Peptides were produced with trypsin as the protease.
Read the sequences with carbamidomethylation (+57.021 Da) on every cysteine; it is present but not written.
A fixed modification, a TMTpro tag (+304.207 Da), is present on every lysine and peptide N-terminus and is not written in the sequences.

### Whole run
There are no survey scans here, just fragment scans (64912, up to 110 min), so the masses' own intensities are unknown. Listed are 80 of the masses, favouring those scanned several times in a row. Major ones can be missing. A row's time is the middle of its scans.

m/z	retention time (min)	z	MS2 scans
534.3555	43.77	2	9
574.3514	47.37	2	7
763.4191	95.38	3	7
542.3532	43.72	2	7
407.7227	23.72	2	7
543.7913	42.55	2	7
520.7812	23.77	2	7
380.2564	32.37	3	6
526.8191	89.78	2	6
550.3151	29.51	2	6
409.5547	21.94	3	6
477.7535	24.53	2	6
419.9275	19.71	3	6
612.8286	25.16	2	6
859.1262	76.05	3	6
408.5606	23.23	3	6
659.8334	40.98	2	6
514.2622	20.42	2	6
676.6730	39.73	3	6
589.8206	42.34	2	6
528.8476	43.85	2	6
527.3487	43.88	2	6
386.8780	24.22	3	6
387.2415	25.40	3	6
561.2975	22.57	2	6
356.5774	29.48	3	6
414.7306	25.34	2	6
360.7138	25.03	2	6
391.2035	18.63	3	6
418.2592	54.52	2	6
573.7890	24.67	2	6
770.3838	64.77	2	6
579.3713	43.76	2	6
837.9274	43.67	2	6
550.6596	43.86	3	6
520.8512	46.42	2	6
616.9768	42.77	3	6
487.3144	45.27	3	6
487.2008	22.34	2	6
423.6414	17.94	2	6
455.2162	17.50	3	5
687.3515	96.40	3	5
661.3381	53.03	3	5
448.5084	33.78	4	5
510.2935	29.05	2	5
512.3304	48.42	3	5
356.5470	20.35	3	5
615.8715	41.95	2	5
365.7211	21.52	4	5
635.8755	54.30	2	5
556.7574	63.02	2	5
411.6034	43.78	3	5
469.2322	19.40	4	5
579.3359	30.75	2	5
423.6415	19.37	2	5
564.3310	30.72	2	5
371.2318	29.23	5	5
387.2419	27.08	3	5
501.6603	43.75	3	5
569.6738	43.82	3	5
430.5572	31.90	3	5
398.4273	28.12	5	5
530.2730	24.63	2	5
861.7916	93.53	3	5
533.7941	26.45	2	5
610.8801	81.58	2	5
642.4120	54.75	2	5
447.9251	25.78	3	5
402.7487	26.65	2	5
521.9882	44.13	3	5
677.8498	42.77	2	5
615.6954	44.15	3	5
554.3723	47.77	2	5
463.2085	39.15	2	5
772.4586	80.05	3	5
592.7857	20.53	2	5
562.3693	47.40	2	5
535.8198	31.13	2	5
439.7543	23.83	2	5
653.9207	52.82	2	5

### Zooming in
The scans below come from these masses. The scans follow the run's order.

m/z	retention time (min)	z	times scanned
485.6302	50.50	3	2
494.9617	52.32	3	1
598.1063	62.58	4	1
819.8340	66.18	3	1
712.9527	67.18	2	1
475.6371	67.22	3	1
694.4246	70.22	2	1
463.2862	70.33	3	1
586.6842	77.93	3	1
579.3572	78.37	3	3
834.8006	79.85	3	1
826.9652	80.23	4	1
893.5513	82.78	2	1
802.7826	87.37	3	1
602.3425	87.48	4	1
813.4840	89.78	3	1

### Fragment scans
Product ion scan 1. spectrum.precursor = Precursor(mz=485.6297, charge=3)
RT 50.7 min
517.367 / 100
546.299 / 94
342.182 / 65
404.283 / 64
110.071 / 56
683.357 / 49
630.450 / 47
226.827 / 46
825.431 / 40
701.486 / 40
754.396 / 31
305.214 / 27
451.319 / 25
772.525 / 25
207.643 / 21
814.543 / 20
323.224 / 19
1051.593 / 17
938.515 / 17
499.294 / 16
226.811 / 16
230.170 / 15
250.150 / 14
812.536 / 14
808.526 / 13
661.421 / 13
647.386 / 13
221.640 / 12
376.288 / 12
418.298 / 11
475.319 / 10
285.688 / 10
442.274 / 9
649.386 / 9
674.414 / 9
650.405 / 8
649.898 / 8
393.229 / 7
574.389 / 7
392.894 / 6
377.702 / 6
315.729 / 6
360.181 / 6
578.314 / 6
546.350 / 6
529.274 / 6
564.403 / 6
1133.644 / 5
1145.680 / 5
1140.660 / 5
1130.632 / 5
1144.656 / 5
Peak annotations:
- y5, 546.30
- y6 +H, 683.36
- y6^2, 342.18
- y7 +A, 754.40
- y7^2, 377.70
- y8 +A, 825.43
- y9 +I, 938.52
- y10 +I, 1051.59
- b1 +V, 404.28
- b2 +I, 517.37
- b3 +I, 630.45
- b4 +A, 701.49
- b5 +A, 772.53
- y5-NH3, 529.27
- a1, 376.29
- H immonium, 110.07
- intact tag, 305.21
Hits:
1) VIIAAHGNSLR, probability 99%

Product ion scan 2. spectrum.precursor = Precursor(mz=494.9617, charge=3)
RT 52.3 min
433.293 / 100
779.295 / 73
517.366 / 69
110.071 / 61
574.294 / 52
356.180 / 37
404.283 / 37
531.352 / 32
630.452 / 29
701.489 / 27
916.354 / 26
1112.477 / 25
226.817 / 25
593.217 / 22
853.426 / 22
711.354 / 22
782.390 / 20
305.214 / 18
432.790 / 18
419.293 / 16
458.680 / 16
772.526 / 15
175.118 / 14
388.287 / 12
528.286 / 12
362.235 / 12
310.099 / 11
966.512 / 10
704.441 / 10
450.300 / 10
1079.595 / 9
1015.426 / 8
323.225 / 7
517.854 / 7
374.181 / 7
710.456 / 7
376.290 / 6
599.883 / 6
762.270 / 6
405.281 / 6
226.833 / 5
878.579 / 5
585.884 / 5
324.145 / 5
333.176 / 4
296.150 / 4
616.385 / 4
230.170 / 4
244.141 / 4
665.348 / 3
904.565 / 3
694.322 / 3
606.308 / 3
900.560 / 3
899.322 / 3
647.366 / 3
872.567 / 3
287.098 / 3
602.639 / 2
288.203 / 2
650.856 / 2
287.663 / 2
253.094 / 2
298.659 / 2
Relative to scan 1, this peptide measures about 28.00 Da heavier. Recurring here: that scan's b1, b2, b3, b4 and b5. Moved by the same mass, divided by the ion's charge: scan 1's y5 to 574.29, y6 to 711.35, y6^2 to 356.18, y7 to 782.39, y8 to 853.43.
Peak annotations:
- y1 +R, 175.12
- y2 +L, 288.20
- y5 +GNS[Formyl], 574.29
- y6 +H, 711.35
- y6^2, 356.18
- y7 +A, 782.39
- y8 +A, 853.43
- y9 +I, 966.51
- y10 +I, 1079.60
- b1 +V, 404.28
- b2 +I, 517.37
- b3 +I, 630.45
- b4 +A, 701.49
- b5 +A, 772.53
- y6-NH3, 694.32
- a1, 376.29
- int(GNS[Formyl]), 287.10
- H immonium, 110.07
- intact tag, 305.21
Hits:
1) VIIAAHGNS[Formyl]LR, probability 85%

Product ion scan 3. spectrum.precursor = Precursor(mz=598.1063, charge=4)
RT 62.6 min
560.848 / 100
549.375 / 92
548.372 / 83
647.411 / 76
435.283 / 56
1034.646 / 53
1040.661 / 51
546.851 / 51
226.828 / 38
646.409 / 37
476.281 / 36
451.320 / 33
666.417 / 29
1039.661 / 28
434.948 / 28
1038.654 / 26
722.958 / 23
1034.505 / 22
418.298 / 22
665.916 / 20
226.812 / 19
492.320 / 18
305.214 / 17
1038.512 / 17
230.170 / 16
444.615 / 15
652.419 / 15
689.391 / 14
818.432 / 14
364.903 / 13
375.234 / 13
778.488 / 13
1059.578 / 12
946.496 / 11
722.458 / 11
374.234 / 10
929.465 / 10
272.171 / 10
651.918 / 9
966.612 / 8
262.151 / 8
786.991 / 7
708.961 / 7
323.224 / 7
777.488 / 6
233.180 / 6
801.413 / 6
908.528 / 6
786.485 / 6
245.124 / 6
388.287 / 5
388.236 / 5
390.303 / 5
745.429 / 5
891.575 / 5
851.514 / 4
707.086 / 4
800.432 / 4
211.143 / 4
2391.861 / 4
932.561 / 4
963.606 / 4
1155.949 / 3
Peak annotations:
- y2 +SR, 262.15
- y3 +L, 375.23
- y4 +T, 476.28
- y6 +NV, 689.39
- y7 +E, 818.43
- y8 +Q, 946.50
- y9 +L, 1059.58
- b1 +L, 418.30
- b6^2, 492.32
- b7^2 +H, 560.85
- b7^3, 374.23
- b9^2 +PL, 665.92
- b10^2 +L, 722.46
- b11^2 +Q, 786.49
- y2-NH3, 245.12
- y7-H2O, 800.43
- y7-NH3, 801.41
- y8-NH3, 929.47
- b6-NH3, 966.61
- b11-H2O^2, 777.49
- a1, 390.30
- intact tag, 305.21
- b9^2 isotope, 666.42
- b11^2 isotope, 786.99
Hits:
1) LVVRPNHPLLQENVTLSR, probability 99%

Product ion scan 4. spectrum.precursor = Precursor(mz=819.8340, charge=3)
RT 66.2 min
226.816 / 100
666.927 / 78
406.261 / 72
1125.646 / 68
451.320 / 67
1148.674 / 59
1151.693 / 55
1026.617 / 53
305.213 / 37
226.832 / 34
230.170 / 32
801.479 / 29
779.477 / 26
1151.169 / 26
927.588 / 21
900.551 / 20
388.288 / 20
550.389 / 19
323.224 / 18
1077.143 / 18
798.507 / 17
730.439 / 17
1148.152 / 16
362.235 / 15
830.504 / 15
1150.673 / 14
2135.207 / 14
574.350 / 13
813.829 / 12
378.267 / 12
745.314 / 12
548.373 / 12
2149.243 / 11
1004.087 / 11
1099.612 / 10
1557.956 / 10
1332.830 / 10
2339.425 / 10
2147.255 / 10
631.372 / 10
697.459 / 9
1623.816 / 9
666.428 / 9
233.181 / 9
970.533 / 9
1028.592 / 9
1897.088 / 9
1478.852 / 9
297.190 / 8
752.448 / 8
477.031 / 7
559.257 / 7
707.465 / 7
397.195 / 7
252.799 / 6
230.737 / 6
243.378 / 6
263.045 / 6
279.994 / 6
Peak annotations:
- y1 +K, 451.32
- y2 +V, 550.39
- y3 +F, 697.46
- y4 +T, 798.51
- y6 +TE, 1028.59
- y7 +P, 1125.65
- y8 +K, 1557.96
- y8^2, 779.48
- y14^2, 1026.62
- b1 +T, 406.26
- b3 +PA, 574.35
- b4 +G, 631.37
- b5 +V, 730.44
- b6 +A, 801.48
- b7 +V, 900.55
- b8 +K, 1332.83
- b8^2, 666.93
- b11^2 +PTE, 830.50
- b14^2 +TFV, 1004.09
- a1, 378.27
- p-H2O^3, 813.83
- intact tag, 305.21
Hits:
1) TPAGVAVKPTETFVK, probability 99%

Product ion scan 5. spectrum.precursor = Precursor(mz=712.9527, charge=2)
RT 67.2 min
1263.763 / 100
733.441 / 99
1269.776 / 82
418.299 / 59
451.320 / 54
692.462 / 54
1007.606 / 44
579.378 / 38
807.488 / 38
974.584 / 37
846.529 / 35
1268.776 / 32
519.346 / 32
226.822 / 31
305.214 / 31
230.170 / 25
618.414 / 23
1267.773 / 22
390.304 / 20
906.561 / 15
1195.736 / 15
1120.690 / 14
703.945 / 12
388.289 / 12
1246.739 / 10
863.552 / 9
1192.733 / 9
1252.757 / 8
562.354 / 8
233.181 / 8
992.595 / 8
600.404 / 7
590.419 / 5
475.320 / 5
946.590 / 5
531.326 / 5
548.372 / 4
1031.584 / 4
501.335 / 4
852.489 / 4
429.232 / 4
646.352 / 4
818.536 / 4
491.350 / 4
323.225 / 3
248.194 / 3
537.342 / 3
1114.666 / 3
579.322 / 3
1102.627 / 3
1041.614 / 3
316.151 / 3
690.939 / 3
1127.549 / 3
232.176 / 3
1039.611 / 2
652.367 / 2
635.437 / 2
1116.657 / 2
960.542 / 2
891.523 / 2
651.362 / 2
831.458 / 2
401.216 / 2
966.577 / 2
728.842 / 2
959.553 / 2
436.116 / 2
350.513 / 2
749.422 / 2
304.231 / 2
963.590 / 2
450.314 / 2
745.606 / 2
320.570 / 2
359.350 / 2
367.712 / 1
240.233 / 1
Peak annotations:
- y1 +K, 451.32
- y2 +Q, 579.38
- y3 +L, 692.46
- y4 +D, 807.49
- y5 +V, 906.56
- y6 +T, 1007.61
- b1 +L, 418.30
- b2 +T, 519.35
- b3 +V, 618.41
- b4 +D, 733.44
- b5 +L, 846.53
- b6 +Q, 974.58
- y2-NH3, 562.35
- b2-H2O, 501.34
- b3-H2O, 600.40
- a1, 390.30
- a2, 491.35
- a3, 590.42
- a5, 818.54
- a6, 946.59
- p-H2O^2, 703.95
- int(TVD), 316.15
- int(TVDL), 429.23
- intact tag, 305.21
Hits:
1) LTVDLQK, probability 99%

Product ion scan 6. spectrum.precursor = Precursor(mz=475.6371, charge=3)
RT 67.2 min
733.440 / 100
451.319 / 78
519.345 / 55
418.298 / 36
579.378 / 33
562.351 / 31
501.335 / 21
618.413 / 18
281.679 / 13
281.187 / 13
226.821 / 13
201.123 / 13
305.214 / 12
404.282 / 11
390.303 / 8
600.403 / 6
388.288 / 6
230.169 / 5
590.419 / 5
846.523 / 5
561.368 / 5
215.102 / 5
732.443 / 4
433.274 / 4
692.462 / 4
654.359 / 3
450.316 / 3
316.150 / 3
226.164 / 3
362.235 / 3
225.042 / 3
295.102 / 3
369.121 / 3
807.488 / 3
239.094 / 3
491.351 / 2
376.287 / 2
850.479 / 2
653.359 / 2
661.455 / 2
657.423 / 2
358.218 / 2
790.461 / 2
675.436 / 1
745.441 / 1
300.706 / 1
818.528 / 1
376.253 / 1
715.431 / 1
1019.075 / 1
The same neutral mass as scan 5, at another charge and at about the same time. Recurring here: that scan's b2, b3, b4, b5, y1, y2, y3 and y4.
Peak annotations:
- y1 +K, 451.32
- y1^2, 226.16
- y2 +Q, 579.38
- y3 +L, 692.46
- y4 +D, 807.49
- b1 +L, 418.30
- b2 +T, 519.35
- b3 +V, 618.41
- b4 +D, 733.44
- b5 +L, 846.52
- y2-H2O, 561.37
- y2-NH3, 562.35
- y2-NH3^2, 281.68
- y3-NH3, 675.44
- y4-NH3, 790.46
- b2-H2O, 501.34
- b3-H2O, 600.40
- b4-H2O, 715.43
- a1, 390.30
- a2, 491.35
- a3, 590.42
- a5, 818.53
- int(TV), 201.12
- int(VD), 215.10
- int(TVD), 316.15
- intact tag, 305.21
Hits:
1) LTVDLQK, probability 98%

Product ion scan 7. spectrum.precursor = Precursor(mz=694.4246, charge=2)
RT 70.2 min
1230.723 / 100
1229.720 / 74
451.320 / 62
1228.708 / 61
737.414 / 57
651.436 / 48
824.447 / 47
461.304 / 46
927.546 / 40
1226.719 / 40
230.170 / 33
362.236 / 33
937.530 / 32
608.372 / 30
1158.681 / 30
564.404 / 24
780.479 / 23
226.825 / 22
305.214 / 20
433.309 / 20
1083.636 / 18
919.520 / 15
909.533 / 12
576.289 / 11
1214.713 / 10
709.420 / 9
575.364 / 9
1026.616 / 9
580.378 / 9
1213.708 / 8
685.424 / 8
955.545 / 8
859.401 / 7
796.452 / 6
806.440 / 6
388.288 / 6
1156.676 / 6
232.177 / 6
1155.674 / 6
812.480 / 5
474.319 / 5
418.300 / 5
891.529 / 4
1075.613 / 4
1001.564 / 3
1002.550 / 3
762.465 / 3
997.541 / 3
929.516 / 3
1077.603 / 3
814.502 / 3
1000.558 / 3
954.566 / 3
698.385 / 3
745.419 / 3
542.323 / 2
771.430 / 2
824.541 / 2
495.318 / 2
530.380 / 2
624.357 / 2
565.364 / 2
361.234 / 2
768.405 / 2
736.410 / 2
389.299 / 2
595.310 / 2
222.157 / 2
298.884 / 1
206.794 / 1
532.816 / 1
Peak annotations:
- y1 +K, 451.32
- y2 +L, 564.40
- y3 +S, 651.44
- y4 +E, 780.48
- y5 +F, 927.55
- y6 +V, 1026.62
- b1 +G, 362.24
- b2 +V, 461.30
- b3 +F, 608.37
- b4 +E, 737.41
- b5 +S, 824.45
- b6 +L, 937.53
- y4-H2O, 762.47
- y5-H2O, 909.53
- b5-H2O, 806.44
- b6-H2O, 919.52
- a2, 433.31
- a3, 580.38
- a4, 709.42
- a5, 796.45
- p-H2O^2, 685.42
- intact tag, 305.21
Hits:
1) GVFESLK, probability 99%

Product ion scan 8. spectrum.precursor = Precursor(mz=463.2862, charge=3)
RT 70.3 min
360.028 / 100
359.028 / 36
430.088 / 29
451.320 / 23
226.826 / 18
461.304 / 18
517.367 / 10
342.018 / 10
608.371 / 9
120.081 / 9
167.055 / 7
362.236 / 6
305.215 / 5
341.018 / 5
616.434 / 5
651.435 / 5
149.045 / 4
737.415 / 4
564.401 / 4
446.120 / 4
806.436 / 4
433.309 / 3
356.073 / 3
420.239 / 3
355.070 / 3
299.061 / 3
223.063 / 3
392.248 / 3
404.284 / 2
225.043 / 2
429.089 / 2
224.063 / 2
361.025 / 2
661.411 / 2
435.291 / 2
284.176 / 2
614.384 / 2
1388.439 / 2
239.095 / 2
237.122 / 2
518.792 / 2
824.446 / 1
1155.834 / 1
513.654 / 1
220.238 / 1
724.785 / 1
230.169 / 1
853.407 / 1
The same neutral mass as scan 7, in a different charge state and at about the same time. The peaks in common include that scan's b1, b2, b3, b4, b5, y1, y2 and y3.
Peak annotations:
- y1 +K, 451.32
- y2 +L, 564.40
- y3 +S, 651.44
- b1 +G, 362.24
- b2 +V, 461.30
- b3 +F, 608.37
- b4 +E, 737.42
- b5 +S, 824.45
- b5-H2O, 806.44
- a2, 433.31
- F immonium, 120.08
- intact tag, 305.22
Hits:
1) GVFESLK, probability 99%

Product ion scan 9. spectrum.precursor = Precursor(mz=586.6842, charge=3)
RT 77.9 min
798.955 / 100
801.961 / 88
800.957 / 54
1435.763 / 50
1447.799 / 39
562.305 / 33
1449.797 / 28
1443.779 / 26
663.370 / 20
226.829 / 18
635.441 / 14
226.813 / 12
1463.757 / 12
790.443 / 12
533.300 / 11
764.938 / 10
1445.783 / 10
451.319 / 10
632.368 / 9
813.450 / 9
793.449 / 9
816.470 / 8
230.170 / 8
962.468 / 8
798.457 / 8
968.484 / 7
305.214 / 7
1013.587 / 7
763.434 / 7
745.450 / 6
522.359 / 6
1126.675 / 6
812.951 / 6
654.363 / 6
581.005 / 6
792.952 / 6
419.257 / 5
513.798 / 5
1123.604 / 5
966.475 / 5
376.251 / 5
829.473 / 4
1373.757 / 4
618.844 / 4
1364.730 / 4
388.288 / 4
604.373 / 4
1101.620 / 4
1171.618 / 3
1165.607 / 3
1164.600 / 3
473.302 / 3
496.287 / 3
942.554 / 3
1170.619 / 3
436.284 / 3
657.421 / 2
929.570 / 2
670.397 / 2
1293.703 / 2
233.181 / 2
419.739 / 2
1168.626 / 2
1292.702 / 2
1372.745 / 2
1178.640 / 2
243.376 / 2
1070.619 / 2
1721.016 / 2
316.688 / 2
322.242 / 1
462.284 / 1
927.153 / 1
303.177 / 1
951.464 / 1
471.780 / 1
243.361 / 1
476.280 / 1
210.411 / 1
Peak annotations:
- y1 +K, 451.32
- y2 +A, 522.36
- y3 +L, 635.44
- y5 +GD[Cation:Na], 829.47
- y6 +L, 942.55
- y6^2, 471.78
- y7 +A, 1013.59
- y8 +L, 1126.68
- y10^2 +NV, 670.40
- b1 +N, 419.26
- b2 +N, 533.30
- b3 +V, 632.37
- b4 +L, 745.45
- b6 +AL, 929.57
- b8 +GD[Cation:Na], 1123.60
- a3, 604.37
- p-NH3^3, 581.01
- intact tag, 305.21
Hits:
1) NNVLALGDLAK with a sodium ion in place of a proton (+21.982 Da); the site is not settled, probability 40%

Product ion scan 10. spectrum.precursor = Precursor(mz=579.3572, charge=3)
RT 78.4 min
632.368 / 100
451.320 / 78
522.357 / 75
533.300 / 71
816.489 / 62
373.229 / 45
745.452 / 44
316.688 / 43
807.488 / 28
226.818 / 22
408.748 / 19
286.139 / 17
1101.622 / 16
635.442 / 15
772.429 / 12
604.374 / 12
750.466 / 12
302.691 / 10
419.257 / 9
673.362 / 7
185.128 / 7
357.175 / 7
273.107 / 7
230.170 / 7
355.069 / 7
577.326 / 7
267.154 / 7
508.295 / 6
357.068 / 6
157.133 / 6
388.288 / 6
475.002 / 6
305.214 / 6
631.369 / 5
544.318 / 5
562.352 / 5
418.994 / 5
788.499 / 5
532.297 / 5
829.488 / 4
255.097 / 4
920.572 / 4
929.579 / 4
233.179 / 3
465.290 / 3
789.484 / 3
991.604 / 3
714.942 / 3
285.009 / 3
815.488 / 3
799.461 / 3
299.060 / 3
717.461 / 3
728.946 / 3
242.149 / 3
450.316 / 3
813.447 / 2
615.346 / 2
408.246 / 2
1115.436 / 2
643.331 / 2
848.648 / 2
Peak annotations:
- y1 +K, 451.32
- y2 +A, 522.36
- y3 +L, 635.44
- y4 +D, 750.47
- y5 +G, 807.49
- y6 +L, 920.57
- y7 +A, 991.60
- b1 +N, 419.26
- b2 +N, 533.30
- b3 +V, 632.37
- b4 +L, 745.45
- b5 +A, 816.49
- b6 +L, 929.58
- b8 +GD, 1101.62
- y5-H2O, 789.48
- b3-NH3, 615.35
- b5-NH3, 799.46
- a3, 604.37
- a4, 717.46
- a5, 788.50
- int(LA-CO), 157.13
- int(LA), 185.13
- int(ALG), 242.15
- int(LGD), 286.14
- int(ALGD), 357.18
- intact tag, 305.21
Hits:
1) NNVLALGDLAK, probability 99%

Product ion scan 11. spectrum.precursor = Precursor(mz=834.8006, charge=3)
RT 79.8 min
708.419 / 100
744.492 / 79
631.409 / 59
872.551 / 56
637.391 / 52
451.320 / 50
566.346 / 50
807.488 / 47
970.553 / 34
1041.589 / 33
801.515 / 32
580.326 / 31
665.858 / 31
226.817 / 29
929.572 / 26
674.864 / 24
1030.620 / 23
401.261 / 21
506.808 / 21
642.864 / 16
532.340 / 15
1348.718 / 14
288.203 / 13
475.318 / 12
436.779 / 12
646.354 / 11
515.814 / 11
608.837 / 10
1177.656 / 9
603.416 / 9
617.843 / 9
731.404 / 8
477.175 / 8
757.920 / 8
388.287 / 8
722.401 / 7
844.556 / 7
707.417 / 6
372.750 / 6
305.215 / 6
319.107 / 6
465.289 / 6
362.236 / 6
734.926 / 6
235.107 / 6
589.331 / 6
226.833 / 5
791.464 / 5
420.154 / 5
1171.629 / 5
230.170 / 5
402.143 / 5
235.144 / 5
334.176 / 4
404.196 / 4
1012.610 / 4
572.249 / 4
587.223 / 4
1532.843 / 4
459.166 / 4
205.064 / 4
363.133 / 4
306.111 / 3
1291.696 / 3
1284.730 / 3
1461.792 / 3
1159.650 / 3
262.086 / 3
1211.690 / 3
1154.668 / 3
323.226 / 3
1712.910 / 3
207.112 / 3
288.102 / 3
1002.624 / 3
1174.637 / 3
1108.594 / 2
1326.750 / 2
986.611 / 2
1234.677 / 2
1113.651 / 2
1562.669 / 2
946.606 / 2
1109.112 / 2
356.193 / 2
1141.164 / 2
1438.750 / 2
Peak annotations:
- y1 +K, 451.32
- y2 +D, 566.35
- y4 +AA, 708.42
- y5 +V, 807.49
- y6 +Y, 970.55
- y7 +A, 1041.59
- y8 +I, 1154.67
- y9 +G, 1211.69
- b1 +G, 362.24
- b2 +L, 475.32
- b3 +G, 532.34
- b4 +V, 631.41
- b5 +L, 744.49
- b6 +G, 801.52
- b7 +A, 872.55
- b8 +G, 929.57
- b9 +T, 1030.62
- b10 +M[Oxidation], 1177.66
- b11 +G, 1234.68
- b12 +G, 1291.70
- b13 +G, 1348.72
- b14 +I, 1461.79
- b15 +A, 1532.84
- b9-H2O, 1012.61
- b10-CH4SO, 1113.65
- b10-H2O, 1159.65
- a4, 603.42
- a7, 844.56
- a9, 1002.62
- int(M[Oxidation]G), 205.06
- int(AY-CO), 207.11
- int(AY), 235.11
- int(M[Oxidation]GG), 262.09
- int(GTM[Oxidation]-H2O), 288.10
- int(GTM[Oxidation]), 306.11
- int(M[Oxidation]GGG), 319.11
- int(AYV), 334.18
- int(GTM[Oxidation]G), 363.13
- intact tag, 305.22
Hits:
1) GLGVLGAGTM[Oxidation]GGGIAYVAADK, probability 99%

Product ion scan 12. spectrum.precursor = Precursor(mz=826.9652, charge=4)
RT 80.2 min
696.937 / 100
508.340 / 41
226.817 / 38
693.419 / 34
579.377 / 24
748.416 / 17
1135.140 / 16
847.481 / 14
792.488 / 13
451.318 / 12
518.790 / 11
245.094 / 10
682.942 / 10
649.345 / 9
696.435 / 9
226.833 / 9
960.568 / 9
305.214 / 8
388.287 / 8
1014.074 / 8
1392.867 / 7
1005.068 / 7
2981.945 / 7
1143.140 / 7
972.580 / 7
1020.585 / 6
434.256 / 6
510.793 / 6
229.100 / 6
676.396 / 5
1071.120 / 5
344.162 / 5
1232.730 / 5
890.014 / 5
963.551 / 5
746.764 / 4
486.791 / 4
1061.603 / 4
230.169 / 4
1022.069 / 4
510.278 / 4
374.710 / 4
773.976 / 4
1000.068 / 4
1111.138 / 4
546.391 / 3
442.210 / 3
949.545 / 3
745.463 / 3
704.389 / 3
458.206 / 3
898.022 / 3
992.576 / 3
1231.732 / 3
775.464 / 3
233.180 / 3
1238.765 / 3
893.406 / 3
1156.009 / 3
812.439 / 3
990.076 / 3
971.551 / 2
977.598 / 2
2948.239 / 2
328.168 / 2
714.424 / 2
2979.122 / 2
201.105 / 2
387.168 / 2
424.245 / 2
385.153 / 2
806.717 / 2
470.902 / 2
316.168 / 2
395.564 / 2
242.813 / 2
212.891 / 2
Peak annotations:
- y1 +K, 451.32
- y2 +G, 508.34
- y3 +A, 579.38
- y4 +N, 693.42
- y5 +V, 792.49
- y7 +PM, 1020.59
- y7^2, 510.79
- b1 +E, 434.26
- b3 +TN, 649.35
- b4 +V, 748.42
- b5 +V, 847.48
- b6 +L, 960.57
- b7 +K, 1392.87
- b7^2, 696.94
- b8^2 +P, 745.46
- b9^2 +G, 773.98
- b11^2 +M[Oxidation]T, 898.02
- b12^2 +F, 971.55
- b13^2 +T, 1022.07
- b15^2 +IE, 1143.14
- y4-NH3, 676.40
- y5-NH3, 775.46
- int(PM-CO), 201.11
- int(PM), 229.10
- int(PMV), 328.17
- int(PMVN), 442.21
- int(LK), 546.39
- intact tag, 305.21
Hits:
1) ETNVVLKPGM[Oxidation]TFTIEPMVNAGK, probability 85%
2) ETNVVLKPGMTFTIEPM[Oxidation]VNAGK, probability 10%
Localization is not certain.

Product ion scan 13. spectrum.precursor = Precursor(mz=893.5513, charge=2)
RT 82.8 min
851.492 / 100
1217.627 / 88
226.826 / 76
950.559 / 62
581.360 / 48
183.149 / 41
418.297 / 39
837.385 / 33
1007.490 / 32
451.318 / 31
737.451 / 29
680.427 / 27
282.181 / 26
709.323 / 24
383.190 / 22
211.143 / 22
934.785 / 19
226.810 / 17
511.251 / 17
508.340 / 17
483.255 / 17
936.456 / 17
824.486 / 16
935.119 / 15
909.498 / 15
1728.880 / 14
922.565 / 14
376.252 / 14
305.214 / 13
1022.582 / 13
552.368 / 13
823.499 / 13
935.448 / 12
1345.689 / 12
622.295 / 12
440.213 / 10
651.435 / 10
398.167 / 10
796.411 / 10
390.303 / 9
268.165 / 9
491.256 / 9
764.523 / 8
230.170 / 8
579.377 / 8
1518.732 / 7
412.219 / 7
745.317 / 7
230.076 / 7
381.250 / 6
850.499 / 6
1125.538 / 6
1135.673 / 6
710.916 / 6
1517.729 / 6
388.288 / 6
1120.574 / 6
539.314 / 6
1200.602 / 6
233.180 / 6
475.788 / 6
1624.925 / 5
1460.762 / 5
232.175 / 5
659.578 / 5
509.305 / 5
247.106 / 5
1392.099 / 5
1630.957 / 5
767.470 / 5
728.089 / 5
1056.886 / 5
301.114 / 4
Peak annotations:
- y1 +K, 451.32
- y2 +T, 552.37
- y3 +V, 651.44
- y4 +L, 764.52
- b1 +A, 376.25
- b2 +Y, 539.31
- b5 +GAE, 796.41
- b6 +L, 909.50
- b7 +I, 1022.58
- b8 +L, 1135.67
- intact tag, 305.21
Hits:
1) AYGAELILVTK, probability 90%
Probably mixed in: IYVGNVPIGDGAPIAVQSMTNTR (3+, m/z 893.15): y4 491.26, b2 581.36, y5 622.30, b3 680.43, b4 737.45, y7 837.39, b5 851.49, y8 936.46, b6 950.56, y9 1007.49, y10 1120.57, y11 1217.63, y13 1345.69, y15 1517.73

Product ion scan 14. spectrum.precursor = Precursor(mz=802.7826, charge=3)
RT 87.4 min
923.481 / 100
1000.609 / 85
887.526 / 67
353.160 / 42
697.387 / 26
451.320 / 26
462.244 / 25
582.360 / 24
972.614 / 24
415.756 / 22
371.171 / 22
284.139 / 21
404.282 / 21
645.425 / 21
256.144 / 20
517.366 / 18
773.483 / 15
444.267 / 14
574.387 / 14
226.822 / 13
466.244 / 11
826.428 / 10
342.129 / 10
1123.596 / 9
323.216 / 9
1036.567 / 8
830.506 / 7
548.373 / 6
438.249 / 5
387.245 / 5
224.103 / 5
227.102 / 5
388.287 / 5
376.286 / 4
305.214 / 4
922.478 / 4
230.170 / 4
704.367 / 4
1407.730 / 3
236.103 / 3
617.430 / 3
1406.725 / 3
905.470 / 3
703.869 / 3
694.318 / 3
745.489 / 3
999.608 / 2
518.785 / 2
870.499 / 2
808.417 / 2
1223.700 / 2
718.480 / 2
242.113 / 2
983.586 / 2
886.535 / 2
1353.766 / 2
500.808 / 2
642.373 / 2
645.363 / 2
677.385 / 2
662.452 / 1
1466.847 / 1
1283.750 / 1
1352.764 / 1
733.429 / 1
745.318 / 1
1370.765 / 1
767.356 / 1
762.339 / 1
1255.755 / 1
Peak annotations:
- y1 +K, 451.32
- y2 +M, 582.36
- y3 +D, 697.39
- y4 +E, 826.43
- y5 +P, 923.48
- y5^2, 462.24
- y6 +L, 1036.57
- y6^2, 518.79
- y7 +S, 1123.60
- y9 +PW, 1406.73
- y9^2, 703.87
- b1 +V, 404.28
- b2 +I, 517.37
- b3 +G, 574.39
- b4 +A, 645.43
- b5 +Q, 773.48
- b6 +G, 830.51
- b7 +G, 887.53
- b8 +L, 1000.61
- b10 +PW, 1283.75
- b11 +S, 1370.77
- y4-H2O, 808.42
- y5-H2O, 905.47
- b7-NH3, 870.50
- b8-NH3, 983.59
- b11-H2O, 1352.76
- a1, 376.29
- a4, 617.43
- a5, 745.49
- a8, 972.61
- a10, 1255.76
- int(PE), 227.10
- int(PW-CO), 256.14
- int(PW), 284.14
- int(PED), 342.13
- int(PWS-H2O), 353.16
- int(PWS), 371.17
- intact tag, 305.21
- y9^2 isotope, 704.37
- b11-H2O isotope, 1353.77
- y9 isotope, 1407.73
Hits:
1) VIGAQGGLPWSLPEDMK, probability 99%

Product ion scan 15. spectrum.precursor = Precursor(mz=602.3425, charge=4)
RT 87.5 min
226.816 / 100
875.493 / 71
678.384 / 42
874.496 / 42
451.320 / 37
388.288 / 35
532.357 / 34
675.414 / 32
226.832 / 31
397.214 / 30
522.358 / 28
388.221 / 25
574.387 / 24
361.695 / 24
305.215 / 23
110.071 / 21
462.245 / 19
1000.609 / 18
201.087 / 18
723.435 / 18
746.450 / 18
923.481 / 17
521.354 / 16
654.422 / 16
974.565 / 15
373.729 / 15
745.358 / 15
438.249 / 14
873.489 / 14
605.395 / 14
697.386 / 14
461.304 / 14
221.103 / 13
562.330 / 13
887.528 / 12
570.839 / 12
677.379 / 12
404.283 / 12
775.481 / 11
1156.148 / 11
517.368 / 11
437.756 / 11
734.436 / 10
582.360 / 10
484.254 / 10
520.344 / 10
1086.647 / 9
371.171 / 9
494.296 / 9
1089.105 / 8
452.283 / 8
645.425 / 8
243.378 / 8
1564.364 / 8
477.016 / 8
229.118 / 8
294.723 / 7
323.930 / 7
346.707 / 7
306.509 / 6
The same neutral mass as scan 14, in a different charge state and at about the same time. Shared peaks include scan 14's b4, b7, b8, y1, y2, y3, y5 and y5^2.
Peak annotations:
- y1 +K, 451.32
- y2 +M, 582.36
- y3 +D, 697.39
- y5 +PE, 923.48
- y5^2, 462.25
- b1 +V, 404.28
- b2 +I, 517.37
- b3 +G, 574.39
- b4 +A, 645.43
- b7 +QGG, 887.53
- b8 +L, 1000.61
- intact tag, 305.22
Hits:
1) VIGAQGGLPWSLPEDMK, probability 90%

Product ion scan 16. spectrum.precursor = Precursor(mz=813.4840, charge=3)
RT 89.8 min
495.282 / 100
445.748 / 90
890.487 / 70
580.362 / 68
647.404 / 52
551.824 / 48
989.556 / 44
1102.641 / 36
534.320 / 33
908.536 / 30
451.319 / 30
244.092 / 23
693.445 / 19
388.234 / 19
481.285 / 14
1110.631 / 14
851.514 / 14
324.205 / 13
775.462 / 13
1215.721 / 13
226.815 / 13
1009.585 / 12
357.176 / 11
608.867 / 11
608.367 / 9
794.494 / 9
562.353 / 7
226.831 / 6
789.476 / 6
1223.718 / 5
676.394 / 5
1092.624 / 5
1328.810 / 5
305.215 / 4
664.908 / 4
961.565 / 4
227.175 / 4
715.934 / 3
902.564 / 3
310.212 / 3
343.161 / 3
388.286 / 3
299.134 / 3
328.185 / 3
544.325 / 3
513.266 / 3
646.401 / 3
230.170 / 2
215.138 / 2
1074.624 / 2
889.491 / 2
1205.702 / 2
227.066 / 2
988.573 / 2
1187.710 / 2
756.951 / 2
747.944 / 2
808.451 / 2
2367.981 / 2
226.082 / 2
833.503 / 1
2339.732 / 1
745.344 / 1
Peak annotations:
- y1 +K, 451.32
- y2 +E, 580.36
- y3 +I, 693.45
- y4 +T, 794.49
- y5 +G, 851.51
- y6 +G, 908.54
- y7 +T, 1009.59
- y8 +T, 1110.63
- y9 +I, 1223.72
- y16^2, 988.57
- b3 +GTA, 534.32
- b4 +I, 647.40
- b5 +Q, 775.46
- b6 +D, 890.49
- b7 +V, 989.56
- b8 +I, 1102.64
- b9 +I, 1215.72
- b10 +I, 1328.81
- y2-H2O, 562.35
- y5-H2O, 833.50
- y8-H2O, 1092.62
- y9-H2O, 1205.70
- a7, 961.57
- int(IT), 215.14
- int(II), 227.18
- int(QD), 244.09
- int(DVI), 328.19
- int(QDV), 343.16
- int(IQD), 357.18
- intact tag, 305.22
Hits:
1) GTAIQDVIIITTGGTIEK, probability 99%

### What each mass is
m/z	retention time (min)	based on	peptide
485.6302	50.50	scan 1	VIIAAHGNSLR
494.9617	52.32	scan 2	VIIAAHGNS[Formyl]LR
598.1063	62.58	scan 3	LVVRPNHPLLQENVTLSR
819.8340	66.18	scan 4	TPAGVAVKPTETFVK
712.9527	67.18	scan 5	LTVDLQK
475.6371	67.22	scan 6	LTVDLQK
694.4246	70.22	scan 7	GVFESLK
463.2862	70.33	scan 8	GVFESLK
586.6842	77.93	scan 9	NNVLALGDLAK with a sodium ion in place of a proton (+21.982 Da); the site is not settled (only a guess)
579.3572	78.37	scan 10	NNVLALGDLAK
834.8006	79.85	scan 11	GLGVLGAGTM[Oxidation]GGGIAYVAADK
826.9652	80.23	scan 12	ETNVVLKPGM[Oxidation]TFTIEPMVNAGK (site uncertain)
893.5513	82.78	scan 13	AYGAELILVTK
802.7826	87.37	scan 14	VIGAQGGLPWSLPEDMK
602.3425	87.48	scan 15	VIGAQGGLPWSLPEDMK
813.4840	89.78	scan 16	GTAIQDVIIITTGGTIEK